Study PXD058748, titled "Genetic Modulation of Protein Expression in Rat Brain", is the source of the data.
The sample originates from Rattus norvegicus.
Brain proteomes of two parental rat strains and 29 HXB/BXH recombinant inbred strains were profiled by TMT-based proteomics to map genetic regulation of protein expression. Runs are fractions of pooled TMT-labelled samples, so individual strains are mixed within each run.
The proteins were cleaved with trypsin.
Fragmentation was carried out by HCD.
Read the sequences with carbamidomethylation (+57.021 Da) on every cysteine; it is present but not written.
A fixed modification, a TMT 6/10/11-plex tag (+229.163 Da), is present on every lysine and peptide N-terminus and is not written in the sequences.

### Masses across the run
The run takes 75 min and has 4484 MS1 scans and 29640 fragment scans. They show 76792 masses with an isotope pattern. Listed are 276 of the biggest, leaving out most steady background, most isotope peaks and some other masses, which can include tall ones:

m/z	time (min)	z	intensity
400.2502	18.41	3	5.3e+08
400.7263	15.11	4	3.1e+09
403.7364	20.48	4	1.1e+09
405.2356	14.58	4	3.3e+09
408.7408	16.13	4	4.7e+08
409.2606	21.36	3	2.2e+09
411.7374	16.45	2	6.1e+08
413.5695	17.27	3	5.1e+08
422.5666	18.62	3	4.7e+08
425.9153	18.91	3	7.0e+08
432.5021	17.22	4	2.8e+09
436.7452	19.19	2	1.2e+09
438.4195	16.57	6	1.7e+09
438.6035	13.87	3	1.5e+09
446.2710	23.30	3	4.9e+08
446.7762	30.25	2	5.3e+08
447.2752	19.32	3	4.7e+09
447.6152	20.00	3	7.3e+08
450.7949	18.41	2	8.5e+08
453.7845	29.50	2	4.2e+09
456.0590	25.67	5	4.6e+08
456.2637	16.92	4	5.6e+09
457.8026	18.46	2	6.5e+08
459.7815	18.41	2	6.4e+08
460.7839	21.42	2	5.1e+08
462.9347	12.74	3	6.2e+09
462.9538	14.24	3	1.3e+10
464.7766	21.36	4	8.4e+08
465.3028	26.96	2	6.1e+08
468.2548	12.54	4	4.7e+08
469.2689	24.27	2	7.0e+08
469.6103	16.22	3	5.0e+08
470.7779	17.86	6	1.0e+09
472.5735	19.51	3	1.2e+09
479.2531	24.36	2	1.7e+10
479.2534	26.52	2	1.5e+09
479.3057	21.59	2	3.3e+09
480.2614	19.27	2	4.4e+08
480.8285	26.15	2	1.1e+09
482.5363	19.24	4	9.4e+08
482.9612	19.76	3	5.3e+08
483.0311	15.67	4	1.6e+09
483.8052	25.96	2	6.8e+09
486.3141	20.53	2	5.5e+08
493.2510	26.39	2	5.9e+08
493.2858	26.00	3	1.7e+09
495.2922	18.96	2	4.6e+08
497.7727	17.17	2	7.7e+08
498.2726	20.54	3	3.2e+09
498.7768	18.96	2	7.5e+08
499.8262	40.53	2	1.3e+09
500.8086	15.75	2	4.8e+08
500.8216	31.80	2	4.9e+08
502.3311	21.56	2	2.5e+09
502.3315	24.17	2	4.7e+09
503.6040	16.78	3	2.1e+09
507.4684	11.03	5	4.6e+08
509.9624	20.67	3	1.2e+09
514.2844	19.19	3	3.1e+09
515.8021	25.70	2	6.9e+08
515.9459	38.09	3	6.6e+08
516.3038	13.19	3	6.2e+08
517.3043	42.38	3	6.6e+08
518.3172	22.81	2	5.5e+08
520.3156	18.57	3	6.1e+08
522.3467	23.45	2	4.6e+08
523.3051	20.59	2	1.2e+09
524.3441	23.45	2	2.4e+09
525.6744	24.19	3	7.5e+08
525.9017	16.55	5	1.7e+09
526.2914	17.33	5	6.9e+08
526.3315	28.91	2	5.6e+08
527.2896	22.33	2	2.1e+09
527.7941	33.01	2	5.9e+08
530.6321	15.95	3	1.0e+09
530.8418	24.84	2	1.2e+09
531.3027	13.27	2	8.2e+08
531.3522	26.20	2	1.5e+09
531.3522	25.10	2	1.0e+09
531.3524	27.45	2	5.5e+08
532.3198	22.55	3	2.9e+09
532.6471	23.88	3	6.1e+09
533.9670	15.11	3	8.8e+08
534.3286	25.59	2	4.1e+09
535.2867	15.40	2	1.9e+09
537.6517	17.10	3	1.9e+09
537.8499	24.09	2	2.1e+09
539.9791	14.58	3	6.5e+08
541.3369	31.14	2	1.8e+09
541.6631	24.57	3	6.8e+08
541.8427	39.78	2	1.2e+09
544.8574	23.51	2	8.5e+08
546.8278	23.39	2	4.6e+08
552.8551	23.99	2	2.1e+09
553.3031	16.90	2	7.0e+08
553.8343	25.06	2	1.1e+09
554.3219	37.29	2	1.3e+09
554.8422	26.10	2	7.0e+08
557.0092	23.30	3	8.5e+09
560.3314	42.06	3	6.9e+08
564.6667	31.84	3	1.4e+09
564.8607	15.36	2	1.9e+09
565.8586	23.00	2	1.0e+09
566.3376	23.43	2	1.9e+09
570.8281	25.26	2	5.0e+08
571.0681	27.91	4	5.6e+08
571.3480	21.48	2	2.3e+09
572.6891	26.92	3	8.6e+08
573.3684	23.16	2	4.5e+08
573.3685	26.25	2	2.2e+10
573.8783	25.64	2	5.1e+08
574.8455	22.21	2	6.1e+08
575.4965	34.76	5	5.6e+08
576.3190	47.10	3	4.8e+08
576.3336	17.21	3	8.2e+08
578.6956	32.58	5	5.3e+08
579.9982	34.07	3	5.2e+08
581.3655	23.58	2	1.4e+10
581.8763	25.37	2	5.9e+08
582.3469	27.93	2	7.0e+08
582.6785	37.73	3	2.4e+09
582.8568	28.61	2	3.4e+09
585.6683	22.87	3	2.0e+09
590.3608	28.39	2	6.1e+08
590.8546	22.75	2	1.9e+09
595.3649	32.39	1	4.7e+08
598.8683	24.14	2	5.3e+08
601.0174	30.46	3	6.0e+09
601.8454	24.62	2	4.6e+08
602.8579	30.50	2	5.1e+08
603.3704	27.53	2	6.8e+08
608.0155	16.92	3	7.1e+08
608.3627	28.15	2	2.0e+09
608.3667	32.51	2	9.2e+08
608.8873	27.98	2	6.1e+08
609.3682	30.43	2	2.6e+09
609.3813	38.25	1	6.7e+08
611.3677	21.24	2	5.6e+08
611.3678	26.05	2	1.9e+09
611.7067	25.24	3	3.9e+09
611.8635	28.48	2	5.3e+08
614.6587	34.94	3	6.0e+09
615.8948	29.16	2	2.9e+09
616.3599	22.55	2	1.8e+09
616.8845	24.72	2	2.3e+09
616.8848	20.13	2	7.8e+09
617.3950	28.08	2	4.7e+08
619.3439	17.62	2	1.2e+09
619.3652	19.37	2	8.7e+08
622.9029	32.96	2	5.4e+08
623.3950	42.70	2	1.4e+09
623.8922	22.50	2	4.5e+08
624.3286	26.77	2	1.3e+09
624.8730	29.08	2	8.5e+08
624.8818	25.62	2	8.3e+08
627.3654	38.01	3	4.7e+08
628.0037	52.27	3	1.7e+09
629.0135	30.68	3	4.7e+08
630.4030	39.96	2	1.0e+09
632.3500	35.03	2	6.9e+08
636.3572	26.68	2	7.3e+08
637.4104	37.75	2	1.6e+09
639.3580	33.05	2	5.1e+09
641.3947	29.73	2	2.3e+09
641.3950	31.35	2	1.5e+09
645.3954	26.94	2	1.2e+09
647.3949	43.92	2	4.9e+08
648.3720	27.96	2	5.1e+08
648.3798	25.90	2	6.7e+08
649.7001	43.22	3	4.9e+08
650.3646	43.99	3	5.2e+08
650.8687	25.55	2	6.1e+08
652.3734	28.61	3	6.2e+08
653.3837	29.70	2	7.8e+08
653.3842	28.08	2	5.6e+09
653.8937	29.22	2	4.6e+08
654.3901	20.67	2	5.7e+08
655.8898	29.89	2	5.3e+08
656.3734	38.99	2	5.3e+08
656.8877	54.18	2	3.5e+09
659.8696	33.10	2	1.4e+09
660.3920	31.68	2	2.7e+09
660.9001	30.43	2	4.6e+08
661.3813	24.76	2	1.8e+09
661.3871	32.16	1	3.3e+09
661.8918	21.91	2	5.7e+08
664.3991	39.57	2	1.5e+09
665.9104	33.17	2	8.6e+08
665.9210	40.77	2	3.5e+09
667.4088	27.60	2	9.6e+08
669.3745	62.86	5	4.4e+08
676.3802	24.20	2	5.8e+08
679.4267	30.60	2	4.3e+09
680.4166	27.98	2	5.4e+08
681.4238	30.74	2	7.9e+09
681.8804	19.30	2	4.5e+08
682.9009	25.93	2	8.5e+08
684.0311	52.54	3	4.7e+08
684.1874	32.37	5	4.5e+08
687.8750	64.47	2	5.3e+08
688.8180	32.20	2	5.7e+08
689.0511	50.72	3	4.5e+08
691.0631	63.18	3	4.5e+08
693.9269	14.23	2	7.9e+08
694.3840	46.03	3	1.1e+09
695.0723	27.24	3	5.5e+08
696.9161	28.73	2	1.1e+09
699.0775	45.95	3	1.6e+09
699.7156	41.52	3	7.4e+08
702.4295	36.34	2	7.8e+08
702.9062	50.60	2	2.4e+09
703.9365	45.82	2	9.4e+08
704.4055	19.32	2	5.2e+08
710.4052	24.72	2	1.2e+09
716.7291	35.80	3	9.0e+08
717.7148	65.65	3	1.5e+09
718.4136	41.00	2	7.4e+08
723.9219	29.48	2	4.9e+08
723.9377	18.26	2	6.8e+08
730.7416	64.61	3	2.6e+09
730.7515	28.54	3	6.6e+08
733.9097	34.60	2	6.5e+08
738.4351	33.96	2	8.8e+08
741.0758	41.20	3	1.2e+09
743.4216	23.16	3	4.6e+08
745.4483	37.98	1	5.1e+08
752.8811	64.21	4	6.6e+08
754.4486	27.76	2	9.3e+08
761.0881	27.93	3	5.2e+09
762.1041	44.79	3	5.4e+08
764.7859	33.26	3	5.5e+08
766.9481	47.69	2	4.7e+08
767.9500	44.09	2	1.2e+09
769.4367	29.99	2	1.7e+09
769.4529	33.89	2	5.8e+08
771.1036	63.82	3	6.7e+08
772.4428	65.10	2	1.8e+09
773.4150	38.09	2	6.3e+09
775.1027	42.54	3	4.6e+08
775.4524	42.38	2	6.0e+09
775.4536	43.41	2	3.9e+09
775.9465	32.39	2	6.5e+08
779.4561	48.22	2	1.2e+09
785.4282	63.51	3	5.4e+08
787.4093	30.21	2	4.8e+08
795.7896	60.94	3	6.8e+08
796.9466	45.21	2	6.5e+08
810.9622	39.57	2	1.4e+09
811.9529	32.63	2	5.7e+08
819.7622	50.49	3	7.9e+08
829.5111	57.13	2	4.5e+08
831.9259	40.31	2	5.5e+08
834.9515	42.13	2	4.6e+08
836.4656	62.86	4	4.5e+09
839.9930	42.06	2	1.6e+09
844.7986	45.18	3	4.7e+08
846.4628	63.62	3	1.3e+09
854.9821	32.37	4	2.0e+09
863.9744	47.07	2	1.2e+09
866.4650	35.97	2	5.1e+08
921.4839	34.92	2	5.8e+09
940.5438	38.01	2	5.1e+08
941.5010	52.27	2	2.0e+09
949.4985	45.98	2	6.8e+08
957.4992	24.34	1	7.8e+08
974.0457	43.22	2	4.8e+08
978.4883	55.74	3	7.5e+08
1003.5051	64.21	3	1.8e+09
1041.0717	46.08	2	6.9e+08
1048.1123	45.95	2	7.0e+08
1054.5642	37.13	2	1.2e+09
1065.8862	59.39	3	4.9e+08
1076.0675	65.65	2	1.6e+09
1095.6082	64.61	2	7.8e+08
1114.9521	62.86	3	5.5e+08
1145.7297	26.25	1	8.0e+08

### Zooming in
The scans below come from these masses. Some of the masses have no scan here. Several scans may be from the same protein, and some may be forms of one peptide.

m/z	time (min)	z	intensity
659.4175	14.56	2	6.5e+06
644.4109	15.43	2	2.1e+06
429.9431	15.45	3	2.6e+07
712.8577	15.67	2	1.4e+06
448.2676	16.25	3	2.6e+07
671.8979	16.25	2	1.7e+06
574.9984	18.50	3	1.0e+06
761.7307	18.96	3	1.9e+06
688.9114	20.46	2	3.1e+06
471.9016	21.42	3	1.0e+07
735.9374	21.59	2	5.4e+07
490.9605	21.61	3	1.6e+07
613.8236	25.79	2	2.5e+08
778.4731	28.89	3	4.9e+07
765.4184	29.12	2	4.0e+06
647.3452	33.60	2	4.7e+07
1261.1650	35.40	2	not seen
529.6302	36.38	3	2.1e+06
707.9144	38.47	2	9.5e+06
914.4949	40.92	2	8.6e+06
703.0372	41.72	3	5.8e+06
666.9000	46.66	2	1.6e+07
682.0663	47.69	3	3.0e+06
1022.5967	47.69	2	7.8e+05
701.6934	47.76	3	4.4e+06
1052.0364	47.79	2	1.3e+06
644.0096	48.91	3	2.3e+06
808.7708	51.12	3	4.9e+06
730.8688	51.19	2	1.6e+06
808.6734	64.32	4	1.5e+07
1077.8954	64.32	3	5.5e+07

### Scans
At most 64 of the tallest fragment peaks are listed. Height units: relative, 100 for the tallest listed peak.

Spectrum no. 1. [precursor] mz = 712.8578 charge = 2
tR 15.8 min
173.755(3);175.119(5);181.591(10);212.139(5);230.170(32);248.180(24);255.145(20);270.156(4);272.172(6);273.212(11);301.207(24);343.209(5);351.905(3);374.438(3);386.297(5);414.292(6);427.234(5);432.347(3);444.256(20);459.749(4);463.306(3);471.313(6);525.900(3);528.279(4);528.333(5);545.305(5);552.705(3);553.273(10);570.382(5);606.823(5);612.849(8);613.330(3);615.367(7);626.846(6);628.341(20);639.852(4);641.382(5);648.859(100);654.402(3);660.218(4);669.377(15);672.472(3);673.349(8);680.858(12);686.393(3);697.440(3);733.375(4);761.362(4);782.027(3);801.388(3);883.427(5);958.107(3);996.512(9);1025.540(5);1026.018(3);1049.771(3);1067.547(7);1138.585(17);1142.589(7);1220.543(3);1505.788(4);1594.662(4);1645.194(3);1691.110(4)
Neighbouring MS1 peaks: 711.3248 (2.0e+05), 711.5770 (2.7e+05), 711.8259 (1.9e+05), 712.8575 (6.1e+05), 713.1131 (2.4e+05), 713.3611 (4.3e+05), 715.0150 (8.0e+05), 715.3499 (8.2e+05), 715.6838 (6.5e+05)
Call: ALGM[+15.9949]DM[+15.9949]TTAPR
Reliability: very high
Alternative assignments: none in contention
Source protein: Protein bassoon (Bsn, O88778)
Fragment assignments: 175.119 (y1), 230.170 (intact tag), 255.145 (y2-NH3), 272.172 (y2), 273.212 (a1), 301.207 (b1), 343.209 (y3), 386.297 (a2), 414.292 (b2), 427.234 (y4-NH3), 444.256 (y4), 471.313 (b3), 528.279 (y5-NH3), 545.305 (y5), 628.341 (y6-CH4SO), 669.377 (b5-CH4SO), 680.858 (precursor-CH4SO 2+), 733.375 (b5)

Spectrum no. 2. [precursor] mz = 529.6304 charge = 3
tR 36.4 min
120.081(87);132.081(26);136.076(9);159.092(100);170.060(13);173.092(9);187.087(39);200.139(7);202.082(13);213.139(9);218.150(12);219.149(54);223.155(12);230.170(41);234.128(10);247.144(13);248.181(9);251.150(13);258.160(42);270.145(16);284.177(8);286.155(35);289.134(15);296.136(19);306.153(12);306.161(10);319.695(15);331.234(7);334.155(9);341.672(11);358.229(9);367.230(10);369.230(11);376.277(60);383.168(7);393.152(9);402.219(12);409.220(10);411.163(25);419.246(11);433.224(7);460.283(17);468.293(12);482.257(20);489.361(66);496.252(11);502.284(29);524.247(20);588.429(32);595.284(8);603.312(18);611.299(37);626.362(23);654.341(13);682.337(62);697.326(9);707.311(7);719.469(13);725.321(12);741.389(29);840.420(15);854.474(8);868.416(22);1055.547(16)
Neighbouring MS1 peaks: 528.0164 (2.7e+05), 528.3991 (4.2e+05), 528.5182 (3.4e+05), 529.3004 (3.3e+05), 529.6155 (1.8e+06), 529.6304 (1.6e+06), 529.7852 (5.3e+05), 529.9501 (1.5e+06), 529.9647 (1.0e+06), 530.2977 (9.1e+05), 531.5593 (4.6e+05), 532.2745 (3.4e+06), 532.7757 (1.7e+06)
Call: HDEAWMVLK
Reliability: very high
Alternative assignments: none in contention
Source protein: Synaptic vesicle glycoprotein 2A (Sv2a, Q02563)
Fragment assignments: 159.092 (Imm-W), 230.170 (intact tag), 306.153 (b3 2+), 341.672 (b4 2+), 367.230 (b1), 376.277 (y1), 482.257 (b2), 489.361 (y2), 588.429 (y3), 611.299 (b3), 654.341 (a4), 682.337 (b4), 719.469 (y4), 840.420 (a5), 868.416 (b5)

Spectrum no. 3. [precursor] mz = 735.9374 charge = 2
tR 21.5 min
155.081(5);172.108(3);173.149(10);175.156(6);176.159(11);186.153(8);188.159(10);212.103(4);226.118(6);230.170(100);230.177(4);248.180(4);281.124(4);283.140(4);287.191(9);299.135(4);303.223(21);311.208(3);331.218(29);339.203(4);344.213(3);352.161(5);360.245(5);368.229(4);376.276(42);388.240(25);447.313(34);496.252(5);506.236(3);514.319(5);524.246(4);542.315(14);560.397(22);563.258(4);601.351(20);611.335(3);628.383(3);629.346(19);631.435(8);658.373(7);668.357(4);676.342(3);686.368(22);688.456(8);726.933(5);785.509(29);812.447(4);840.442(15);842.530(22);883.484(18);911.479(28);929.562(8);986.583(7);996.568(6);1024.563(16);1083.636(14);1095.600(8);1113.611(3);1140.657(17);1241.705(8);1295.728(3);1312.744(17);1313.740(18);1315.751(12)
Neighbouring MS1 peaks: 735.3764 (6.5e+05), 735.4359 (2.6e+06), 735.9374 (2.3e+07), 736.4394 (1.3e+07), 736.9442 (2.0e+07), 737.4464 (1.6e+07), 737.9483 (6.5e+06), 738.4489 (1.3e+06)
Call: TGPGSGPGALAK
Reliability: very high
Alternative assignments: none in contention
Source protein: Protein bassoon (Bsn, O88778)
Fragment assignments: 155.081 (GP internal), 212.103 (GPG internal), 226.118 (PGA internal), 230.170 (intact tag), 283.140 (GPGA internal), 299.135 (GPGS internal), 303.223 (a1), 331.218 (b1), 339.203 (PGAL internal), 360.245 (a2), 376.276 (y1), 388.240 (b2), 447.313 (y2), 514.319 (a4), 542.315 (b4), 560.397 (y3), 601.351 (a5), 611.335 (b5-H2O), 629.346 (b5), 631.435 (y4), 658.373 (a6), 668.357 (b6-H2O), 686.368 (b6), 688.456 (y5), 726.933 (precursor-H2O 2+), 785.509 (y6), 812.447 (a8), 840.442 (b8), 842.530 (y7), 883.484 (a9), 911.479 (b9), 929.562 (y8), 986.583 (y9), 996.568 (a10), 1024.563 (b10), 1083.636 (y10), 1095.600 (b11), 1140.657 (y11)

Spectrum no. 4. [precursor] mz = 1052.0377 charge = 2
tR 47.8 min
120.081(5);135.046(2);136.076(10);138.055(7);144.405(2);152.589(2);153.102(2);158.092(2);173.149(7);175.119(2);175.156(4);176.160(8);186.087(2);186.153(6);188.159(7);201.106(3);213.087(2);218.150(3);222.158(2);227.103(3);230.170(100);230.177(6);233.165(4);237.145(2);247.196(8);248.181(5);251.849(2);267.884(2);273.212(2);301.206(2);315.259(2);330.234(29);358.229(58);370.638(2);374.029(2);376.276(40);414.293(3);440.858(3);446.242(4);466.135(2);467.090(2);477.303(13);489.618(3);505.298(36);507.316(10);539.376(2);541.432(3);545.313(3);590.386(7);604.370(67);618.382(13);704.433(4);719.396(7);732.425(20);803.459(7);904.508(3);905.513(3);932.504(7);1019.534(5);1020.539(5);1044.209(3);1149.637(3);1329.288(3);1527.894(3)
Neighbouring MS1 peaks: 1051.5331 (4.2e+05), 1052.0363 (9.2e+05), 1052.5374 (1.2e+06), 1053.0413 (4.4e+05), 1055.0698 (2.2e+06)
Call: QFLNAESAYMDPMK
Reliability: very high
Alternative assignments: none in contention
Source protein: Protein bassoon (Bsn, O88778)
Fragment assignments: 120.081 (Imm-F), 136.076 (Imm-Y), 158.092 (NA-CO internal), 186.087 (NA internal), 213.087 (DP internal), 230.170 (intact tag), 330.234 (a1), 358.229 (b1), 376.276 (y1), 446.242 (FLNA internal), 477.303 (a2), 505.298 (b2), 507.316 (y2), 590.386 (a3), 604.370 (y3), 618.382 (b3), 704.433 (a4), 719.396 (y4), 732.425 (b4), 803.459 (b5), 904.508 (a6), 932.504 (b6), 1019.534 (b7), 1020.539 (b7 isotope)

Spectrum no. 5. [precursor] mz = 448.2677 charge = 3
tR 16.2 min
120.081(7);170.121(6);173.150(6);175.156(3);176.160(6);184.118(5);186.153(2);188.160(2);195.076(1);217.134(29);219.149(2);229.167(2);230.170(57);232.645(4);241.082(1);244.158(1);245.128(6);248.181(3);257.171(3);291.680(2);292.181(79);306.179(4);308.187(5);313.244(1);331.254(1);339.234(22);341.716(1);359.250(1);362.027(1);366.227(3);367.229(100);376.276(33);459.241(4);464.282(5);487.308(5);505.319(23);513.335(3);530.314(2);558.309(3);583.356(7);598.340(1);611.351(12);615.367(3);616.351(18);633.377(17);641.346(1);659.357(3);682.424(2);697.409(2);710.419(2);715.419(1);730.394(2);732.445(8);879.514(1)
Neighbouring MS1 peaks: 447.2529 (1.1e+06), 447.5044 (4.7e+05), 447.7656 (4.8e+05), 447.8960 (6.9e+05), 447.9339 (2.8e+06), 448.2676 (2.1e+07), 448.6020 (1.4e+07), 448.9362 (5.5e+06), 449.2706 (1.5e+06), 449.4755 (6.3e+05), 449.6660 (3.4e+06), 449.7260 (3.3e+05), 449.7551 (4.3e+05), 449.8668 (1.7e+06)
Call: HPFVQEK
Reliability: very high
Alternative assignments: none in contention
Source protein: Beta-adducin (Add2, Q05764)
Fragment assignments: 120.081 (Imm-F), 184.118 (b1 2+), 217.134 (PF-CO internal), 230.170 (intact tag), 232.645 (b2 2+), 244.158 (y2-H2O 2+), 245.128 (PF internal), 306.179 (b3 2+), 308.187 (y3-H2O 2+), 339.234 (a1), 359.250 (y1-NH3), 367.229 (b1), 376.276 (y1), 464.282 (b2), 487.308 (y2-H2O), 505.319 (y2), 583.356 (a3), 611.351 (b3), 615.367 (y3-H2O), 616.351 (y3-NH3), 633.377 (y3), 682.424 (a4), 710.419 (b4), 715.419 (y4-NH3), 732.445 (y4), 879.514 (y5)

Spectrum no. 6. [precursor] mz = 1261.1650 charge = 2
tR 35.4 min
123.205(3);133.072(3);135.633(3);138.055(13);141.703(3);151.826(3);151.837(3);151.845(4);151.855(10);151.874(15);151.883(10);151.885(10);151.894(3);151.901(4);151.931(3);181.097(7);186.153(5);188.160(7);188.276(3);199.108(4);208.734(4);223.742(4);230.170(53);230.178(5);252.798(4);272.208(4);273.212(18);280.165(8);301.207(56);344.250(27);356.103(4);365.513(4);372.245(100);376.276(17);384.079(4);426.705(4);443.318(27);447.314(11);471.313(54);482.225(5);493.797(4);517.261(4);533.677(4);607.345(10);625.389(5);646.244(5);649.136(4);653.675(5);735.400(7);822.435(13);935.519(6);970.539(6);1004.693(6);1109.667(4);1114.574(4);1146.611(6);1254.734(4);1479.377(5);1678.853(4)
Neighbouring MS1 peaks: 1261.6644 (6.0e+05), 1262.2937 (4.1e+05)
Call: AAVPTVSDQAAAM[+15.9949]QLSQCAK
Reliability: very high
Alternative assignments: none in contention
Source protein: Talin 2 (Tln2, D3ZA84)
Fragment assignments: 181.097 (PT-H2O internal), 199.108 (PT internal), 230.170 (intact tag), 273.212 (a1), 301.207 (b1), 344.250 (a2), 372.245 (b2), 376.276 (y1), 443.318 (a3), 447.314 (y2), 471.313 (b3), 607.345 (y3), 735.400 (y4), 822.435 (y5), 935.519 (y6), 970.539 (b8), 1146.611 (y8-CH4SO)

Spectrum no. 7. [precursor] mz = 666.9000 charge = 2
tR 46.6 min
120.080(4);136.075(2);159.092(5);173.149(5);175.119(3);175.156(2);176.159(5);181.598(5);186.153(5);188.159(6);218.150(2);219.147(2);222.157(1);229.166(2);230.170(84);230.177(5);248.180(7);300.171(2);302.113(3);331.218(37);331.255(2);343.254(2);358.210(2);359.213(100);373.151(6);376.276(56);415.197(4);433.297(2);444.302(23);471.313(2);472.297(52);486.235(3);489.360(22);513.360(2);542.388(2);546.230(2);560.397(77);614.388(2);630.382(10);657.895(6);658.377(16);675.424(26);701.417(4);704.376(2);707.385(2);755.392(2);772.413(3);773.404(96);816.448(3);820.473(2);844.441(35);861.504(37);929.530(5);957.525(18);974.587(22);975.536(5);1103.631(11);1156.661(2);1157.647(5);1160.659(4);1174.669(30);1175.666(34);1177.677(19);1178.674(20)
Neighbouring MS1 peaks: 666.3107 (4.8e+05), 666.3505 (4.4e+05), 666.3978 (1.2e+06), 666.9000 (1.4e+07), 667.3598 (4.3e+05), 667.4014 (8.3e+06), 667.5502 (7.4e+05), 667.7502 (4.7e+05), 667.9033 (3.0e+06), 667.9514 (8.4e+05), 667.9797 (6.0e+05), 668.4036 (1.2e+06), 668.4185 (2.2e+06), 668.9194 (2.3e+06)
Call: EIWDALK
Reliability: very high
Alternative assignments: none in contention
Source protein: Ubiquitin domain containing 2 (Ubtd2, F1LVF9)
Fragment assignments: 159.092 (Imm-W), 230.170 (intact tag), 300.171 (IW internal), 302.113 (WD internal), 331.218 (a1), 359.213 (b1), 373.151 (WDA internal), 376.276 (y1), 415.197 (IWD internal), 444.302 (a2), 472.297 (b2), 486.235 (IWDA internal), 489.360 (y2), 542.388 (y3-H2O), 560.397 (y3), 630.382 (a3), 657.895 (precursor-H2O 2+), 658.377 (b3), 675.424 (y4), 755.392 (b4-H2O), 773.404 (b4), 816.448 (a5), 844.441 (b5), 861.504 (y5), 929.530 (a6), 957.525 (b6), 974.587 (y6)

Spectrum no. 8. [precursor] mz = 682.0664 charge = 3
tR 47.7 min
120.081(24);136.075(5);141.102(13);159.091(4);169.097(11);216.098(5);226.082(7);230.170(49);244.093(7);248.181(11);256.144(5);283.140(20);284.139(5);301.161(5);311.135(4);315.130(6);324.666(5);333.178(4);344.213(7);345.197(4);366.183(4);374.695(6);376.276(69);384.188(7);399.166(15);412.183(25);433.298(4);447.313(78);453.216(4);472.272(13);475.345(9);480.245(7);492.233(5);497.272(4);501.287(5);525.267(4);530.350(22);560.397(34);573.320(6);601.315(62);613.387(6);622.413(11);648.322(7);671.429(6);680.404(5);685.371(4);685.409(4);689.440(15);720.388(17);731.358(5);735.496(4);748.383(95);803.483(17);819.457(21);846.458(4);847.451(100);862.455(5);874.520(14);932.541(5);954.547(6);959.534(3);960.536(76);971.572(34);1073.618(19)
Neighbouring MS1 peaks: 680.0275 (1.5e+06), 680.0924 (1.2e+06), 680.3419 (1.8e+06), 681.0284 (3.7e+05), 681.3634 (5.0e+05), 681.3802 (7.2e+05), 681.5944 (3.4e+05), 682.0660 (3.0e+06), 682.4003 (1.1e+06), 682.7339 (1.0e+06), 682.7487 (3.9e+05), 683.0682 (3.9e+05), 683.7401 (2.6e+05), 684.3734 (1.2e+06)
Call: NQEFVLLPANEIAK
Reliability: very high
Alternative assignments: none in contention
Source protein: Kelch-like family member 5 (Klhl5, Q1EG90)
Fragment assignments: 120.081 (Imm-F), 141.102 (PA-CO internal), 169.097 (PA internal), 216.098 (NE-CO internal), 226.082 (NE-H2O internal), 230.170 (intact tag), 244.093 (NE internal), 283.140 (PAN internal), 315.130 (ANE internal), 344.213 (b1), 376.276 (y1), 412.183 (PANE internal), 447.313 (y2), 472.272 (b2), 525.267 (PANEI internal), 560.397 (y3), 573.320 (a3), 601.315 (b3), 671.429 (y4-H2O), 689.440 (y4), 720.388 (a4), 731.358 (b4-NH3), 748.383 (b4), 803.483 (y5), 819.457 (a5), 847.451 (b5), 874.520 (y6), 932.541 (a6), 954.547 (y7-NH3), 960.536 (b6), 971.572 (y7), 1073.618 (b7)

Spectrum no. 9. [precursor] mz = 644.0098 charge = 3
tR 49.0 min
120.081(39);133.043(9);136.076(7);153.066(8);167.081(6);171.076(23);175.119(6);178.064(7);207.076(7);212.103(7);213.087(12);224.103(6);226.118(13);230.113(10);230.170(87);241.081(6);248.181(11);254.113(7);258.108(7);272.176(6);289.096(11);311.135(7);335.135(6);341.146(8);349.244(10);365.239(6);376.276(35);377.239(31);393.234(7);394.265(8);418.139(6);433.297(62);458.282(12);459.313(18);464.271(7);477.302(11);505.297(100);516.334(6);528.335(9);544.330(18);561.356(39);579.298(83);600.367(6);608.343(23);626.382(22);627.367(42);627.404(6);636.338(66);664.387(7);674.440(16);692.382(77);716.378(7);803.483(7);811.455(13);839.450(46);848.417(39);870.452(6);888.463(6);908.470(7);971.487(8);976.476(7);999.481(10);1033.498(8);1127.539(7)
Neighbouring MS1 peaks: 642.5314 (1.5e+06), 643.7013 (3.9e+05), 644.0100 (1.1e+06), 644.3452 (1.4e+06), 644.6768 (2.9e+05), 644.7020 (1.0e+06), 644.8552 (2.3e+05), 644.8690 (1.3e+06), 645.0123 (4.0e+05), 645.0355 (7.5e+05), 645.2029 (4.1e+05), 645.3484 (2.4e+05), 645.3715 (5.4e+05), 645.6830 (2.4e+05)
Call: YADLFCQELQGK
Reliability: very high
Alternative assignments: none in contention
Source protein: Sterile alpha motif domain containing 9 like (Samd9l, A0A8I6AKY8)
Fragment assignments: 120.081 (Imm-F), 133.043 (Imm-C(cam)), 136.076 (Imm-Y), 230.170 (intact tag), 365.239 (a1), 376.276 (y1), 393.234 (b1), 418.139 (CQE internal), 433.297 (y2), 464.271 (b2), 544.330 (y3-NH3), 561.356 (y3), 579.298 (b3), 664.387 (a4), 674.440 (y4), 692.382 (b4), 803.483 (y5), 811.455 (a5), 839.450 (b5), 971.487 (a6), 999.481 (b6), 1127.539 (b7)

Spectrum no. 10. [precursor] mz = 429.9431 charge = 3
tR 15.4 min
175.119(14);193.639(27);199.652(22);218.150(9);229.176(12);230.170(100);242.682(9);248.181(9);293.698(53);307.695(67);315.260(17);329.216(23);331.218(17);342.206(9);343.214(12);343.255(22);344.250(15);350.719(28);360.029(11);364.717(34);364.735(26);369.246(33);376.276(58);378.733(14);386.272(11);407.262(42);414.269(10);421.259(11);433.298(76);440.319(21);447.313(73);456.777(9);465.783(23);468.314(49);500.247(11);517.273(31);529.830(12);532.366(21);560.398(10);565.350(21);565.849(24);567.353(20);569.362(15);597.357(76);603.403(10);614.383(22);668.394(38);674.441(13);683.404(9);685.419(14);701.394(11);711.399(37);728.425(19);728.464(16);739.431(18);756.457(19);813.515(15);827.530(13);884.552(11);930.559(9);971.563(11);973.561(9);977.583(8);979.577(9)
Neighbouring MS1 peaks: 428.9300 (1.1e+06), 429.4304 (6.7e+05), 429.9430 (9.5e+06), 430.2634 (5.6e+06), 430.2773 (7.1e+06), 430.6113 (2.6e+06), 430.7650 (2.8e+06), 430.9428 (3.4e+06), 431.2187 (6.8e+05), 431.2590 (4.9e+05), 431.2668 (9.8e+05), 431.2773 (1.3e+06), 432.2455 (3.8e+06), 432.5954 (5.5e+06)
Call: RVEAAVGK
Reliability: very high
Alternative assignments: none in contention
Source protein: Glutathione S-transferase theta-1 (Gstt1, Q01579)
Fragment assignments: 193.639 (b1 2+), 230.170 (intact tag), 307.695 (b3 2+), 343.214 (b4 2+), 376.276 (y1), 378.733 (b5 2+), 386.272 (b1), 433.298 (y2), 456.777 (b7 2+), 468.314 (b2-NH3), 532.366 (y3), 597.357 (b3-NH3), 603.403 (y4), 614.383 (b3), 668.394 (b4-NH3), 674.441 (y5), 685.419 (b4), 728.464 (a5), 739.431 (b5-NH3), 756.457 (b5)

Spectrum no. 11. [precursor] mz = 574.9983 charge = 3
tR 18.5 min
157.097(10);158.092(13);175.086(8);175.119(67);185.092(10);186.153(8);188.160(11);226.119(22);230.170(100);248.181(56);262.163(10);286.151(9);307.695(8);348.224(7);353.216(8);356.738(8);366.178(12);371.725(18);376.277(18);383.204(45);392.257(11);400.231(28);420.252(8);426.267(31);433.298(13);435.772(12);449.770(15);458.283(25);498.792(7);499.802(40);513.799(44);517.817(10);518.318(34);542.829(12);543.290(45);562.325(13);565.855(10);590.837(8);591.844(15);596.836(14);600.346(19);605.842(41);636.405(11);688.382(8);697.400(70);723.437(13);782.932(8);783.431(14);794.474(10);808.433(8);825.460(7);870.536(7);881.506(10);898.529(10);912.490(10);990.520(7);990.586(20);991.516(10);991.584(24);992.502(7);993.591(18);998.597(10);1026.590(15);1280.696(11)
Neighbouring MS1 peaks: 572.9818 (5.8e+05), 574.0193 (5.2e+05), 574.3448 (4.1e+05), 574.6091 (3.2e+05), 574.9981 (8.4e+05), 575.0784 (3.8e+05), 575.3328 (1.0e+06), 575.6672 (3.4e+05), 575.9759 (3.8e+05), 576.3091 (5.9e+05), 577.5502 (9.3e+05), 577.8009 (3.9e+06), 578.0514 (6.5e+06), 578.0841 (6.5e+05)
Call: GRPLSASQPSLPQR
Reliability: very high
Alternative assignments: none in contention
Source protein: Potassium/sodium hyperpolarization-activated cyclic nucleotide-gated channel 3 (Hcn3, Q9JKA8)
Fragment assignments: 157.097 (PS-CO internal), 158.092 (y1-NH3), 175.119 (y1), 185.092 (PS internal), 226.119 (QP internal), 230.170 (intact tag), 262.163 (b3-NH3 2+), 286.151 (y2-NH3), 383.204 (y3-NH3), 400.231 (y3), 426.267 (b2-NH3), 449.770 (b7 2+), 513.799 (b8 2+), 562.325 (b9 2+), 596.836 (b10-H2O 2+), 600.346 (y5), 605.842 (b10 2+), 636.405 (b4-NH3), 697.400 (y6), 723.437 (b5-NH3), 794.474 (b6-NH3), 808.433 (y7-NH3), 825.460 (y7), 870.536 (a7), 881.506 (b7-NH3), 898.529 (b7), 912.490 (y8), 998.597 (a8), 1026.590 (b8), 1280.696 (y12)

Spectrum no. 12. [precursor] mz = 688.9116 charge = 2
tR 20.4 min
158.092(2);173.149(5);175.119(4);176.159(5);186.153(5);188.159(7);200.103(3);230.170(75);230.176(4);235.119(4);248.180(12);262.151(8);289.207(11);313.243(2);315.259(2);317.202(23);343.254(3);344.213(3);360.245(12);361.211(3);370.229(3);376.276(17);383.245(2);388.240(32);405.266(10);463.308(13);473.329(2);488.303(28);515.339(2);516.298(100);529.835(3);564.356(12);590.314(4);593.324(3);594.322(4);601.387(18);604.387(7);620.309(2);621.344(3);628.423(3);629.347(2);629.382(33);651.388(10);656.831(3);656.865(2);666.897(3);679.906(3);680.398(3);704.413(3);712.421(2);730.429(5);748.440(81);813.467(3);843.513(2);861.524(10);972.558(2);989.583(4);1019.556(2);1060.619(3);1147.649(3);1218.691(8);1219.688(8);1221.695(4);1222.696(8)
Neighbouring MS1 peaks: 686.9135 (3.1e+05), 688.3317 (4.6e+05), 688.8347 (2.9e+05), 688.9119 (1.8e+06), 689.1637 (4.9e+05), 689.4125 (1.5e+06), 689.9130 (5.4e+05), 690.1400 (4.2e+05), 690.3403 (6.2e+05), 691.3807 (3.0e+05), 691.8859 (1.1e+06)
Call: SAQLPSTSK
Reliability: very high
Alternative assignments: none in contention
Source protein: E3 ubiquitin-protein ligase TRIP12 (Trip12, F1LP64)
Fragment assignments: 200.103 (AQ internal), 230.170 (intact tag), 289.207 (a1), 317.202 (b1), 360.245 (a2), 370.229 (b2-H2O), 376.276 (y1), 388.240 (b2), 463.308 (y2), 488.303 (a3), 516.298 (b3), 564.356 (y3), 601.387 (a4), 629.382 (b4), 651.388 (y4), 679.906 (precursor-H2O 2+), 680.398 (precursor-NH3 2+), 730.429 (y5-H2O), 748.440 (y5), 813.467 (b6), 843.513 (y6-H2O), 861.524 (y6), 972.558 (y7-NH3), 989.583 (y7), 1060.619 (y8)

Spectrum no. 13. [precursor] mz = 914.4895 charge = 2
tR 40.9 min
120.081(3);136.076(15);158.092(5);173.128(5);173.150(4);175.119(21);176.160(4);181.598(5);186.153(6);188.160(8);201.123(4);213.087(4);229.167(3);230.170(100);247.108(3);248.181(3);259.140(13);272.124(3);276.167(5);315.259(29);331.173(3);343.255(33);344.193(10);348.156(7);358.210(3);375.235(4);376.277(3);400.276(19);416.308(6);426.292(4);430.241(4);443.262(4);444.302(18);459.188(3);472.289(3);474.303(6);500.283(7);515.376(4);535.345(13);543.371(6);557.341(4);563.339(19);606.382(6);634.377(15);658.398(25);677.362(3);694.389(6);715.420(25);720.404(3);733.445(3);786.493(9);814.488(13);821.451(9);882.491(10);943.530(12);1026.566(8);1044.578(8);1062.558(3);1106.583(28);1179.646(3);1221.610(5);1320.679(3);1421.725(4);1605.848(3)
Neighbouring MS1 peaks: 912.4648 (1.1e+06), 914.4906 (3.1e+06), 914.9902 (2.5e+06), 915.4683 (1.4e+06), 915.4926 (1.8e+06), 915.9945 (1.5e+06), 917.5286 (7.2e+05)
Call: LTVDGVETYM[+15.9949]VVTR
Reliability: very high
Alternative assignments: none in contention
Source protein: Phosphatidylinositol 5-phosphate 4-kinase type-2 beta (Pip4k2b, O88377)
Fragment assignments: 136.076 (Imm-Y), 158.092 (y1-NH3), 173.128 (TV-CO internal), 175.119 (y1), 201.123 (TV internal), 230.170 (intact tag), 259.140 (y2-NH3), 272.124 (VDG internal), 276.167 (y2), 315.259 (a1), 343.255 (b1), 358.210 (y3-NH3), 375.235 (y3), 416.308 (a2), 426.292 (b2-H2O), 444.302 (b2), 474.303 (y4), 515.376 (a3), 543.371 (b3), 557.341 (y5-CH4SO), 658.398 (b4), 715.420 (b5), 720.404 (y6-CH4SO), 786.493 (a6), 814.488 (b6), 821.451 (y7-CH4SO), 882.491 (precursor-CH4SO 2+), 943.530 (b7), 1026.566 (b8-H2O), 1044.578 (b8), 1106.583 (y10-CH4SO), 1221.610 (y11-CH4SO), 1320.679 (y12-CH4SO), 1421.725 (y13-CH4SO)

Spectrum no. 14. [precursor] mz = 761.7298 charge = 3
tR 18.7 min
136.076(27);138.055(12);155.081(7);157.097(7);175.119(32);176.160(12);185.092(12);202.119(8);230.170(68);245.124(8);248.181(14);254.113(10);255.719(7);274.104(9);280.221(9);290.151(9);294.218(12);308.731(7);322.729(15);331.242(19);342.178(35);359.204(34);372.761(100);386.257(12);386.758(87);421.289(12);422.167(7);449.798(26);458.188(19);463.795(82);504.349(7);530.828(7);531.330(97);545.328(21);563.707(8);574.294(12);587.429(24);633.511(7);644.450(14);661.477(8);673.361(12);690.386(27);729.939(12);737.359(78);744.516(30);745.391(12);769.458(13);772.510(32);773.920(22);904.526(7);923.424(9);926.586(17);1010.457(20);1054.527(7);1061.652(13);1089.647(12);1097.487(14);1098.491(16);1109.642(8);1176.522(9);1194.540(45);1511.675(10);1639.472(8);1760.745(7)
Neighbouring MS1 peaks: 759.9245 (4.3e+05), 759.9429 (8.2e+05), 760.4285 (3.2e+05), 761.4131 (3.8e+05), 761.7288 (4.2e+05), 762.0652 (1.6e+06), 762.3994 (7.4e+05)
Call: KGQPGYPSSADYSQPSR
Reliability: very high
Alternative assignments: none in contention
Source protein: Protein bassoon (Bsn, O88778)
Fragment assignments: 136.076 (Imm-Y), 155.081 (PG internal), 157.097 (PS-CO internal), 175.119 (y1), 185.092 (PS internal), 230.170 (intact tag), 245.124 (y2-NH3), 274.104 (SAD internal), 294.218 (b1 2+), 322.729 (b2 2+), 342.178 (y3-NH3), 359.204 (y3), 386.758 (b3 2+), 458.188 (PSSAD internal), 463.795 (b5 2+), 545.328 (b6 2+), 574.294 (y5), 587.429 (b1), 644.450 (b2), 737.359 (y6), 744.516 (a3), 772.510 (b3), 773.920 (b11 2+), 923.424 (y8), 926.586 (b5), 1010.457 (y9), 1061.652 (a6), 1089.647 (b6), 1097.487 (y10), 1098.491 (y10 isotope), 1176.522 (y11-H2O), 1194.540 (y11), 1511.675 (y14)

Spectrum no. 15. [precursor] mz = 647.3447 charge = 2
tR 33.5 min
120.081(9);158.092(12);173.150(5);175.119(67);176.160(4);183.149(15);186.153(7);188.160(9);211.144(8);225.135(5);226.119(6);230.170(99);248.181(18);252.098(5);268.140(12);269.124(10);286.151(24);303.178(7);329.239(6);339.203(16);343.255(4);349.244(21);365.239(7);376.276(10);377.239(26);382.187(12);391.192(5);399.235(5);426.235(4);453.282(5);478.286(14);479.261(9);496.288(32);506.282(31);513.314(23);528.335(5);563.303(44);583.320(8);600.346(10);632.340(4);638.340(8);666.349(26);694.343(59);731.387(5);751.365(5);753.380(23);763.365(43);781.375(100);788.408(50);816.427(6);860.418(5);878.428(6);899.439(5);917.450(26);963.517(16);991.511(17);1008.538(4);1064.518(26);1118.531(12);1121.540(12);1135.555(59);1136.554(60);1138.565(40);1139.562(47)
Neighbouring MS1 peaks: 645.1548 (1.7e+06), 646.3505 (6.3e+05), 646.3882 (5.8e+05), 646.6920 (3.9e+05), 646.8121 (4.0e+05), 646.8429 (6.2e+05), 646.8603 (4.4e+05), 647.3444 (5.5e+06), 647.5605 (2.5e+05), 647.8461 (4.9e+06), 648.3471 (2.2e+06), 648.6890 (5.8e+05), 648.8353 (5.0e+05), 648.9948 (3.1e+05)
Call: FEGMSPLQR
Reliability: very high
Alternative assignments: none in contention
Source protein: BolA-like protein 1 (Bola1, A0A8I6AAH7)
Fragment assignments: 120.081 (Imm-F), 158.092 (y1-NH3), 175.119 (y1), 183.149 (PL-CO internal), 211.144 (PL internal), 230.170 (intact tag), 286.151 (y2-NH3), 303.178 (y2), 339.203 (PLQ internal), 349.244 (a1), 377.239 (b1), 399.235 (y3-NH3), 426.235 (SPLQ internal), 478.286 (a2), 496.288 (y4-NH3), 506.282 (b2), 513.314 (y4), 563.303 (b3), 583.320 (y5-NH3), 600.346 (y5), 638.340 (precursor-H2O 2+), 666.349 (a4), 694.343 (b4), 731.387 (y6), 753.380 (a5), 763.365 (b5-H2O), 781.375 (b5), 788.408 (y7), 860.418 (b6-H2O), 878.428 (b6), 899.439 (y8-H2O), 917.450 (y8), 963.517 (a7), 991.511 (b7)

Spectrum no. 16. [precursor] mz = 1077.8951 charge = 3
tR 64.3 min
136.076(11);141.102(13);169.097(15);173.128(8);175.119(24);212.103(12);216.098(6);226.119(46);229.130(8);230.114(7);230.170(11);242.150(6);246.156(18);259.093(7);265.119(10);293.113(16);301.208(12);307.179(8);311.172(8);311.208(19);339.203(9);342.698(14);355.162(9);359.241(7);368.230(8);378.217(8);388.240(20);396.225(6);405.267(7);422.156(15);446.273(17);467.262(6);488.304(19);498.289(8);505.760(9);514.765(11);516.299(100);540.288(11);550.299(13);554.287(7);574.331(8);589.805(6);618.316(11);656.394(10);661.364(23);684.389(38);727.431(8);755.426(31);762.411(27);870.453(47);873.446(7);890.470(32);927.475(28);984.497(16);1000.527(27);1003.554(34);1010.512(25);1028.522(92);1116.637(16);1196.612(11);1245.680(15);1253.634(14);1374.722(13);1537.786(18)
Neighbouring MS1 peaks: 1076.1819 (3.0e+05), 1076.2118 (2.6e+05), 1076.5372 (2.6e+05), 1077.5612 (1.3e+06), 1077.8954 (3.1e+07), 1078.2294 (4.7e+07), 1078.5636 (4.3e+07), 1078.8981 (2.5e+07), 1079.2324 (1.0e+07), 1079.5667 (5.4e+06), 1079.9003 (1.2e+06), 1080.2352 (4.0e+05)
Call: ASQPAADGTPAGLGATVYEEILQTSQSIAR
Reliability: very high
Alternative assignments: none in contention
Source protein: Protein bassoon (Bsn, O88778)
Fragment assignments: 136.076 (Imm-Y), 141.102 (PA-CO internal), 169.097 (PA internal), 175.119 (y1), 212.103 (QT-H2O internal), 216.098 (SQ internal), 226.119 (QP internal), 229.130 (y2-NH3), 230.114 (QT internal), 230.170 (intact tag), 242.150 (LQ internal), 246.156 (y2), 259.093 (EE internal), 265.119 (YE-CO internal), 293.113 (YE internal), 301.208 (b1), 339.203 (PAGL internal), 355.162 (PAAD internal), 359.241 (y3), 388.240 (b2), 396.225 (PAGLG internal), 422.156 (YEE internal), 446.273 (y4), 467.262 (PAGLGA internal), 488.304 (a3), 498.289 (b3-H2O), 516.299 (b3), 574.331 (y5), 656.394 (a5), 661.364 (y6), 684.389 (b5), 727.431 (a6), 755.426 (b6), 762.411 (y7), 870.453 (b7), 873.446 (y8-NH3), 890.470 (y8), 927.475 (b8), 1000.527 (a9), 1003.554 (y9), 1010.512 (b9-H2O), 1028.522 (b9), 1116.637 (y10), 1196.612 (b11), 1245.680 (y11), 1253.634 (b12), 1374.722 (y12), 1537.786 (y13)

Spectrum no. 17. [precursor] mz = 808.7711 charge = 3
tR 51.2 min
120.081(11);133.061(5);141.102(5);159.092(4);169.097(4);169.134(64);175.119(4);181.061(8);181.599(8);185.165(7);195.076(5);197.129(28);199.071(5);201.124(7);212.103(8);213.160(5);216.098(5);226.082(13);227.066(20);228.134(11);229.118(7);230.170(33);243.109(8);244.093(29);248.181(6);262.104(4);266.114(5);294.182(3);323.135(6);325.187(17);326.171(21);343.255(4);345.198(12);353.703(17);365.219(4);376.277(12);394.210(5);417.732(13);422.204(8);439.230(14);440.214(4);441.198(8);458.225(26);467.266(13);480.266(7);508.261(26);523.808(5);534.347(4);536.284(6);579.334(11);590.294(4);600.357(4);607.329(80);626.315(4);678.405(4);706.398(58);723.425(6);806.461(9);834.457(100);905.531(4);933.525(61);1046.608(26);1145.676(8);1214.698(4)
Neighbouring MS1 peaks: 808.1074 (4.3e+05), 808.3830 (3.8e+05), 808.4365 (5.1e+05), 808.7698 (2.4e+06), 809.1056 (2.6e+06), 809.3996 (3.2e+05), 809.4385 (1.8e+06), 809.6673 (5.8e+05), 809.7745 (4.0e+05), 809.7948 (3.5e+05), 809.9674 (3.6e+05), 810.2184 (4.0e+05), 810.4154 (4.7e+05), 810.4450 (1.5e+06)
Call: DYVVQVIVSQPVQNPAPVEN
Reliability: very high
Alternative assignments: none in contention
Source protein: Ubiquitin domain containing 2 (Ubtd2, F1LVF9)
Fragment assignments: 133.061 (y1), 141.102 (PA-CO internal), 169.097 (PA internal), 169.134 (PV-CO internal), 185.165 (VI-CO internal), 197.129 (PV internal), 201.124 (VE-CO internal), 212.103 (NP internal), 213.160 (VI internal), 216.098 (SQ internal), 228.134 (VQ internal), 229.118 (VE internal), 230.170 (intact tag), 243.109 (QN internal), 244.093 (y2-H2O), 262.104 (y2), 325.187 (QPV internal), 326.171 (PVE internal), 345.198 (b1), 365.219 (PAPV internal), 439.230 (PVQN internal), 440.214 (y4-H2O), 441.198 (y4-NH3), 458.225 (y4), 480.266 (a2), 508.261 (b2), 536.284 (PVQNP internal), 579.334 (a3), 607.329 (b3), 626.315 (y6), 678.405 (a4), 706.398 (b4), 806.461 (a5), 834.457 (b5), 905.531 (a6), 933.525 (b6), 1046.608 (b7), 1145.676 (b8), 1214.698 (b9-H2O)

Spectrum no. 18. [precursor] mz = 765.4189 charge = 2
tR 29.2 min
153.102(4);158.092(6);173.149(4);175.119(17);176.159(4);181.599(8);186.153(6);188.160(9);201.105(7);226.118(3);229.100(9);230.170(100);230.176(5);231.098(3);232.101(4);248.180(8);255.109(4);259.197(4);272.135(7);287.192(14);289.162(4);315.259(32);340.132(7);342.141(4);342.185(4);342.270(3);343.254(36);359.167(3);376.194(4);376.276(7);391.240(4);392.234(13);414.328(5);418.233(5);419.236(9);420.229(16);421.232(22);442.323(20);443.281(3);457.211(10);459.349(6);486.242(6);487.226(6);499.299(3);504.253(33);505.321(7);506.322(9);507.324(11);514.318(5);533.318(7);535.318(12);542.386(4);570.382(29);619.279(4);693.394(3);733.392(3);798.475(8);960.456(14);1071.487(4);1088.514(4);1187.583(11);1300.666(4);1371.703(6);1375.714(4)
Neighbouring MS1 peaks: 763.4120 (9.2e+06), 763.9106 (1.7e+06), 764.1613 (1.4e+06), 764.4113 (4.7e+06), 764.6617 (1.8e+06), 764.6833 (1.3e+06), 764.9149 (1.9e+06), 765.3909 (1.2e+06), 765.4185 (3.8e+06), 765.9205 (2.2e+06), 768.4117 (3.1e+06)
Call: IVQPMIDQSNR
Reliability: very high
Alternative assignments: none in contention
Source protein: Meis homeobox 1 (Meis1, A0A8I6GI80)
Fragment assignments: 158.092 (y1-NH3), 175.119 (y1), 201.105 (PM-CO internal), 226.118 (QP internal), 229.100 (PM internal), 230.170 (intact tag), 272.135 (y2-NH3), 289.162 (y2), 315.259 (a1), 342.185 (PMI internal), 343.254 (b1), 359.167 (y3-NH3), 376.194 (y3), 414.328 (a2), 442.323 (b2), 457.211 (PMID internal), 486.242 (y4-H2O), 487.226 (y4-NH3), 504.253 (y4), 542.386 (a3), 570.382 (b3), 619.279 (y5), 798.475 (b5), 960.456 (y8), 1071.487 (y9-NH3), 1088.514 (y9), 1187.583 (y10)

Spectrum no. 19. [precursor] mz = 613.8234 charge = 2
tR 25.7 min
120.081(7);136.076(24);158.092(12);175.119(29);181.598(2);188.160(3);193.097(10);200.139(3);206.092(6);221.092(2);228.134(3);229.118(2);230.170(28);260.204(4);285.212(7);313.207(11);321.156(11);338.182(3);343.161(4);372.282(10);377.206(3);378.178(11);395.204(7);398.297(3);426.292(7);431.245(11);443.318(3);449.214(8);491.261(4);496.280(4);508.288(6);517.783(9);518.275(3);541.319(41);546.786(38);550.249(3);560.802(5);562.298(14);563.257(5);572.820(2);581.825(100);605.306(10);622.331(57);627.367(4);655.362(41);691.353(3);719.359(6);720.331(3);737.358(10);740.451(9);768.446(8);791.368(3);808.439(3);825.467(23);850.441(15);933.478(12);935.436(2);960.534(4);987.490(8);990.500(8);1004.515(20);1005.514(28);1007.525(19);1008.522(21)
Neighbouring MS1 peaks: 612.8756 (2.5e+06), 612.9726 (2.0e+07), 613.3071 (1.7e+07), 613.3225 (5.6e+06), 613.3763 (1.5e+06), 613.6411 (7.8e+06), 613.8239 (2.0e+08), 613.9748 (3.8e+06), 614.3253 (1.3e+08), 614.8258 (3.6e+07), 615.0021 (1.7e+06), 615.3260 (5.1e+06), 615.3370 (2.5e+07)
Call: M[+15.9949]LDNLGYR
Reliability: very high
Alternative assignments: none in contention
Source protein: Beta-adducin (Add2, Q05764) (or a close relative)
Fragment assignments: 136.076 (Imm-Y), 158.092 (y1-NH3), 175.119 (y1), 230.170 (intact tag), 321.156 (y2-NH3), 338.182 (y2), 343.161 (LDN internal), 377.206 (b1), 378.178 (y3-NH3), 395.204 (y3), 426.292 (b2-CH4SO), 491.261 (y4-NH3), 508.288 (y4), 541.319 (b3-CH4SO), 581.825 (precursor-CH4SO 2+), 622.331 (y5), 655.362 (b4-CH4SO), 719.359 (b4), 720.331 (y6-NH3), 737.358 (y6), 768.446 (b5-CH4SO), 825.467 (b6-CH4SO), 850.441 (y7)

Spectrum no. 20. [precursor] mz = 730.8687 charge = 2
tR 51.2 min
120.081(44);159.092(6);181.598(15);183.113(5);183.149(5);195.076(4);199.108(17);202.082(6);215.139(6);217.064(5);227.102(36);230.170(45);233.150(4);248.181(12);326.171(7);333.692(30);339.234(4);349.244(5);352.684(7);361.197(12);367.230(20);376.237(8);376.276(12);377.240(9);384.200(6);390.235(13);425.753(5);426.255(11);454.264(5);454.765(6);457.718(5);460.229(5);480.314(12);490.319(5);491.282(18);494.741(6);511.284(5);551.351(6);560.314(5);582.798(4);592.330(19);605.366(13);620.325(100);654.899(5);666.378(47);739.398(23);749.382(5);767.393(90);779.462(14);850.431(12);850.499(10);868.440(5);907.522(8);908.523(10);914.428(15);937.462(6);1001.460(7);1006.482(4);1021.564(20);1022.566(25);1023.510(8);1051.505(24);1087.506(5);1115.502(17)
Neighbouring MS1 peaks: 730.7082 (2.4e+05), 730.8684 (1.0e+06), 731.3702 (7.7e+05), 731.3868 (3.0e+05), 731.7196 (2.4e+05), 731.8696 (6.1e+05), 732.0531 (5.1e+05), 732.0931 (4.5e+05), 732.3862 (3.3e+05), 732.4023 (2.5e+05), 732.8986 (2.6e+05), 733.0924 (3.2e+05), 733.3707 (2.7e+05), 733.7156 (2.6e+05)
Call: FNEFM[+15.9949]SNILT
Reliability: very high
Alternative assignments: none in contention
Source protein: Phosphatidylinositol 5-phosphate 4-kinase type-2 beta (Pip4k2b, O88377)
Fragment assignments: 120.081 (Imm-F), 215.139 (y2-H2O), 230.170 (intact tag), 233.150 (y2), 349.244 (a1), 377.240 (b1), 491.282 (b2), 592.330 (a3), 620.325 (b3), 739.398 (a4), 749.382 (b4-H2O), 767.393 (b4), 850.431 (b5-CH4SO), 914.428 (b5), 937.462 (b6-CH4SO), 1001.460 (b6), 1051.505 (b7-CH4SO), 1087.506 (a7), 1115.502 (b7)

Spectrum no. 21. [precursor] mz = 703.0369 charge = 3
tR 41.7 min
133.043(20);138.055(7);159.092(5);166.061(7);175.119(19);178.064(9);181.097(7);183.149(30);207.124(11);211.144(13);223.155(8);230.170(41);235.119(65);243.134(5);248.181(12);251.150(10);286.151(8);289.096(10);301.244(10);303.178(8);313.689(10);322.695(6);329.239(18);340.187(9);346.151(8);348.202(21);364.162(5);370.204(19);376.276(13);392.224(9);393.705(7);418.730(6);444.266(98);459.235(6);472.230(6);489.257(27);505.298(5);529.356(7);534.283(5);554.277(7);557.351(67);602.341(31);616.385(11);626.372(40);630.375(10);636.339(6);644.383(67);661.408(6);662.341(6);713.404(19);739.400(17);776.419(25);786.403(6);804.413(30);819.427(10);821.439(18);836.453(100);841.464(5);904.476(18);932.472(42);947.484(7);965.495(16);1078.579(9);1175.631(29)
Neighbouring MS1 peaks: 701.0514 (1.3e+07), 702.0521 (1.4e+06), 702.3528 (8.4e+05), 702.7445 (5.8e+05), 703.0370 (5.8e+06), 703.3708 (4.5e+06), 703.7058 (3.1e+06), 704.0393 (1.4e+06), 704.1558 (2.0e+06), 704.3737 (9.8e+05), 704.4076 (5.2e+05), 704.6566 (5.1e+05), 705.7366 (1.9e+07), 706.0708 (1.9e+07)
Call: VDLSCQPLEPHLWQR
Reliability: very high
Alternative assignments: none in contention
Source protein: Sterile alpha motif domain containing 9 like (Samd9l, A0A8I6AKY8)
Fragment assignments: 133.043 (Imm-C(cam)), 159.092 (Imm-W), 175.119 (y1), 183.149 (PL-CO internal), 207.124 (PH-CO internal), 211.144 (PL internal), 223.155 (HL-CO internal), 230.170 (intact tag), 235.119 (PH internal), 243.134 (LE internal), 251.150 (HL internal), 286.151 (y2-NH3), 289.096 (CQ internal), 301.244 (a1), 303.178 (y2), 329.239 (b1), 340.187 (PLE internal), 346.151 (EPH-H2O internal), 348.202 (PHL internal), 364.162 (EPH internal), 370.204 (y5 2+), 418.730 (y6 2+), 444.266 (b2), 472.230 (y3-NH3), 489.257 (y3), 529.356 (a3), 534.283 (PHLW internal), 557.351 (b3), 602.341 (y4), 616.385 (a4), 626.372 (b4-H2O), 644.383 (b4), 662.341 (PHLWQ internal), 739.400 (y5), 776.419 (a5), 786.403 (b5-H2O), 804.413 (b5), 819.427 (y6-NH3), 836.453 (y6), 904.476 (a6), 932.472 (b6), 947.484 (y7-H2O), 965.495 (y7), 1078.579 (y8), 1175.631 (y9)

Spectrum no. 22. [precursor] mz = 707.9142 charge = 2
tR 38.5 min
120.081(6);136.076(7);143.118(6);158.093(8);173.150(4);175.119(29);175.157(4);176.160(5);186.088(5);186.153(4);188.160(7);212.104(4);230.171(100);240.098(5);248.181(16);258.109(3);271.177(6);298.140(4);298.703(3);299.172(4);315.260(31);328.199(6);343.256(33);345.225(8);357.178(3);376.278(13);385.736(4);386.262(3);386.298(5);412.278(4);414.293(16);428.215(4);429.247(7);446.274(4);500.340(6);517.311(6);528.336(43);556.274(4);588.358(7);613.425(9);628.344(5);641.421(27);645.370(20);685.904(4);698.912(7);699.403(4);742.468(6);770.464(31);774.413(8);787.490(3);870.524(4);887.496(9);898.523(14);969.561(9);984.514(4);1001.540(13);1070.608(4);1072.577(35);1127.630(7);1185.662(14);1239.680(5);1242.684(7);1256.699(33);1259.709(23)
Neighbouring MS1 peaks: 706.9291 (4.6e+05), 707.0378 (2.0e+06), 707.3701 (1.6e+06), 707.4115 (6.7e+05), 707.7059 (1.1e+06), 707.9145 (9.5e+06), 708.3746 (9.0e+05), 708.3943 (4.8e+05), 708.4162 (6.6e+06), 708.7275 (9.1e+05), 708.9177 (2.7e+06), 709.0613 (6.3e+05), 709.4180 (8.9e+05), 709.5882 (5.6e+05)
Call: LANIEQATGIR
Reliability: very high
Alternative assignments: none in contention
Source protein: Methionine synthase (Mtr, Q9Z2Q4)
Fragment assignments: 158.093 (y1-NH3), 175.119 (y1), 186.088 (AN internal), 230.171 (intact tag), 240.098 (EQ-H2O internal), 258.109 (EQ internal), 271.177 (y2-NH3), 299.172 (ANI internal), 315.260 (a1), 328.199 (y3-NH3), 343.256 (b1), 345.225 (y3), 357.178 (NIE internal), 386.298 (a2), 414.293 (b2), 428.215 (ANIE internal), 429.247 (y4-NH3), 446.274 (y4), 500.340 (a3), 517.311 (y5), 528.336 (b3), 613.425 (a4), 628.344 (y6-NH3), 641.421 (b4), 645.370 (y6), 698.912 (precursor-H2O 2+), 699.403 (precursor-NH3 2+), 742.468 (a5), 770.464 (b5), 774.413 (y7), 870.524 (a6), 887.496 (y8), 898.523 (b6), 969.561 (b7), 984.514 (y9-NH3), 1001.540 (y9), 1070.608 (b8), 1072.577 (y10), 1127.630 (b9)

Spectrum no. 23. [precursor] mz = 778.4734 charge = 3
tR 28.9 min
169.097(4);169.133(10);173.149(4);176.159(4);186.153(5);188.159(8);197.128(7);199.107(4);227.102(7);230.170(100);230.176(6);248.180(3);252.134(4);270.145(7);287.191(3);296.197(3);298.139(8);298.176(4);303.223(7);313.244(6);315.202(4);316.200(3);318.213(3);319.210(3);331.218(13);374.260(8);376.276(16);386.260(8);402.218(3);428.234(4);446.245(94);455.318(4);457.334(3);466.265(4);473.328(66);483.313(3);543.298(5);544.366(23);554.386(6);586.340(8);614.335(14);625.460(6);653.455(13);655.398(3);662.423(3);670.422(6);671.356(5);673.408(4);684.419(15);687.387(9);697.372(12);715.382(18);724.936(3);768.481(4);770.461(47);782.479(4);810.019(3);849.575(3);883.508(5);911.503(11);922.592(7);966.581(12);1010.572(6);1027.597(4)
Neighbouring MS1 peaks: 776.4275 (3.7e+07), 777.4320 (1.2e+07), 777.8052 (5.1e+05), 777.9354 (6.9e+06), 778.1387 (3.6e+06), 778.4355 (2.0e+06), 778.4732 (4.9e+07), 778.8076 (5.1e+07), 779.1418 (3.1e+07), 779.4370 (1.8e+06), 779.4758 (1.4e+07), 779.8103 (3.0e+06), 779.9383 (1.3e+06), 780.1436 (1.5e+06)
Call: TDPATPVVKPVPEAPK
Reliability: very high
Alternative assignments: none in contention
Source protein: Protein bassoon (Bsn, O88778)
Fragment assignments: 169.097 (PA internal), 169.133 (PV-CO internal), 197.128 (PV internal), 199.107 (TP internal), 227.102 (PE internal), 230.170 (intact tag), 252.134 (PAT-H2O internal), 270.145 (PAT internal), 296.197 (PVV internal), 298.139 (PEA internal), 298.176 (TPV internal), 303.223 (a1), 331.218 (b1), 376.276 (y1), 428.234 (b2-H2O), 446.245 (b2), 455.318 (y2-H2O), 457.334 (VK internal), 466.265 (PATPV internal), 473.328 (y2), 543.298 (b3), 544.366 (y3), 554.386 (VKP internal), 586.340 (a4), 614.335 (b4), 653.455 (PVVK internal), 655.398 (y4-H2O), 662.423 (y8 2+), 673.408 (y4), 684.419 (b9 2+), 687.387 (a5), 697.372 (b5-H2O), 715.382 (b5), 770.461 (y5), 782.479 (b11 2+), 810.019 (y11 2+), 849.575 (PVVKPV internal), 883.508 (a7), 911.503 (b7), 966.581 (y7), 1010.572 (b8)

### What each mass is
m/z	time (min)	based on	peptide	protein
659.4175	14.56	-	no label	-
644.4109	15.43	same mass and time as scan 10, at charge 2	RVEAAVGK	Gstt1
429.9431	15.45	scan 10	RVEAAVGK	Gstt1
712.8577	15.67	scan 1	ALGM[+15.9949]DM[+15.9949]TTAPR	Bsn
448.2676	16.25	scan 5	HPFVQEK	Add2
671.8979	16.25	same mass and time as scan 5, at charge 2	HPFVQEK	Add2
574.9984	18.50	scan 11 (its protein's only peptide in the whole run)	GRPLSASQPSLPQR	Hcn3 (rests on one peptide)
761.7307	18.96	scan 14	KGQPGYPSSADYSQPSR	Bsn
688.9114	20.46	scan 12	SAQLPSTSK	Trip12
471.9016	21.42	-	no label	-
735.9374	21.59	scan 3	TGPGSGPGALAK	Bsn
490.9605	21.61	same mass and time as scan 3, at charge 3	TGPGSGPGALAK	Bsn
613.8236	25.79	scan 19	M[+15.9949]LDNLGYR	Add2 (or a close relative)
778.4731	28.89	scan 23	TDPATPVVKPVPEAPK	Bsn
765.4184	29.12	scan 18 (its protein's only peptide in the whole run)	IVQPMIDQSNR	Meis1 (rests on one peptide)
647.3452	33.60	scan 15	FEGMSPLQR	Bola1
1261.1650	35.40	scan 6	AAVPTVSDQAAAM[+15.9949]QLSQCAK	Tln2
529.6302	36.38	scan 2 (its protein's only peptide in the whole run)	HDEAWMVLK	Sv2a (rests on one peptide)
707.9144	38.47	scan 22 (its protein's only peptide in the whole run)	LANIEQATGIR	Mtr (rests on one peptide)
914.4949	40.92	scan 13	LTVDGVETYM[+15.9949]VVTR	Pip4k2b
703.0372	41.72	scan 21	VDLSCQPLEPHLWQR	Samd9l
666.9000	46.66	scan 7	EIWDALK	Ubtd2
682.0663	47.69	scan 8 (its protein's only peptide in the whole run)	NQEFVLLPANEIAK	Klhl5 (rests on one peptide)
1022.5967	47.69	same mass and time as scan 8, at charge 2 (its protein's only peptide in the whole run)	NQEFVLLPANEIAK	Klhl5 (rests on one peptide)
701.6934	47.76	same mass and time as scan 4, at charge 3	QFLNAESAYMDPMK	Bsn
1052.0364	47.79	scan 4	QFLNAESAYMDPMK	Bsn
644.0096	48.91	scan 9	YADLFCQELQGK	Samd9l
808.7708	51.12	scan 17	DYVVQVIVSQPVQNPAPVEN	Ubtd2
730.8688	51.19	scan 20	FNEFM[+15.9949]SNILT	Pip4k2b
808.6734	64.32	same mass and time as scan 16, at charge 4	ASQPAADGTPAGLGATVYEEILQTSQSIAR	Bsn
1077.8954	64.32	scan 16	ASQPAADGTPAGLGATVYEEILQTSQSIAR	Bsn

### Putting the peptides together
- Scans 1, 3, 4, 14, 16 and 23: 6 peptides of Protein bassoon (Bsn, O88778). These scans cover residues 222-232, 417-428, 639-654, 1236-1265, 1285-1298 and 3689-3705 of its 3938 residues.
- Scans 5 and 19: 2 peptides of Beta-adducin (Add2, Q05764). These scans cover residues 371-378 and 385-391 of its 725 residues. 1 of the peptides could also come from a close relative.
- Scans 7 and 17: 2 peptides of Ubiquitin domain containing 2 (Ubtd2, F1LVF9). These scans cover residues 81-87 and 227-246 of its 246 residues.
- Scans 9 and 21: 2 peptides of Sterile alpha motif domain containing 9 like (Samd9l, A0A8I6AKY8). These scans cover residues 495-509 and 1293-1304 of its 1574 residues.
- Scans 13 and 20: 2 peptides of Phosphatidylinositol 5-phosphate 4-kinase type-2 beta (Pip4k2b, O88377). These scans cover residues 189-202 and 407-416 of its 416 residues.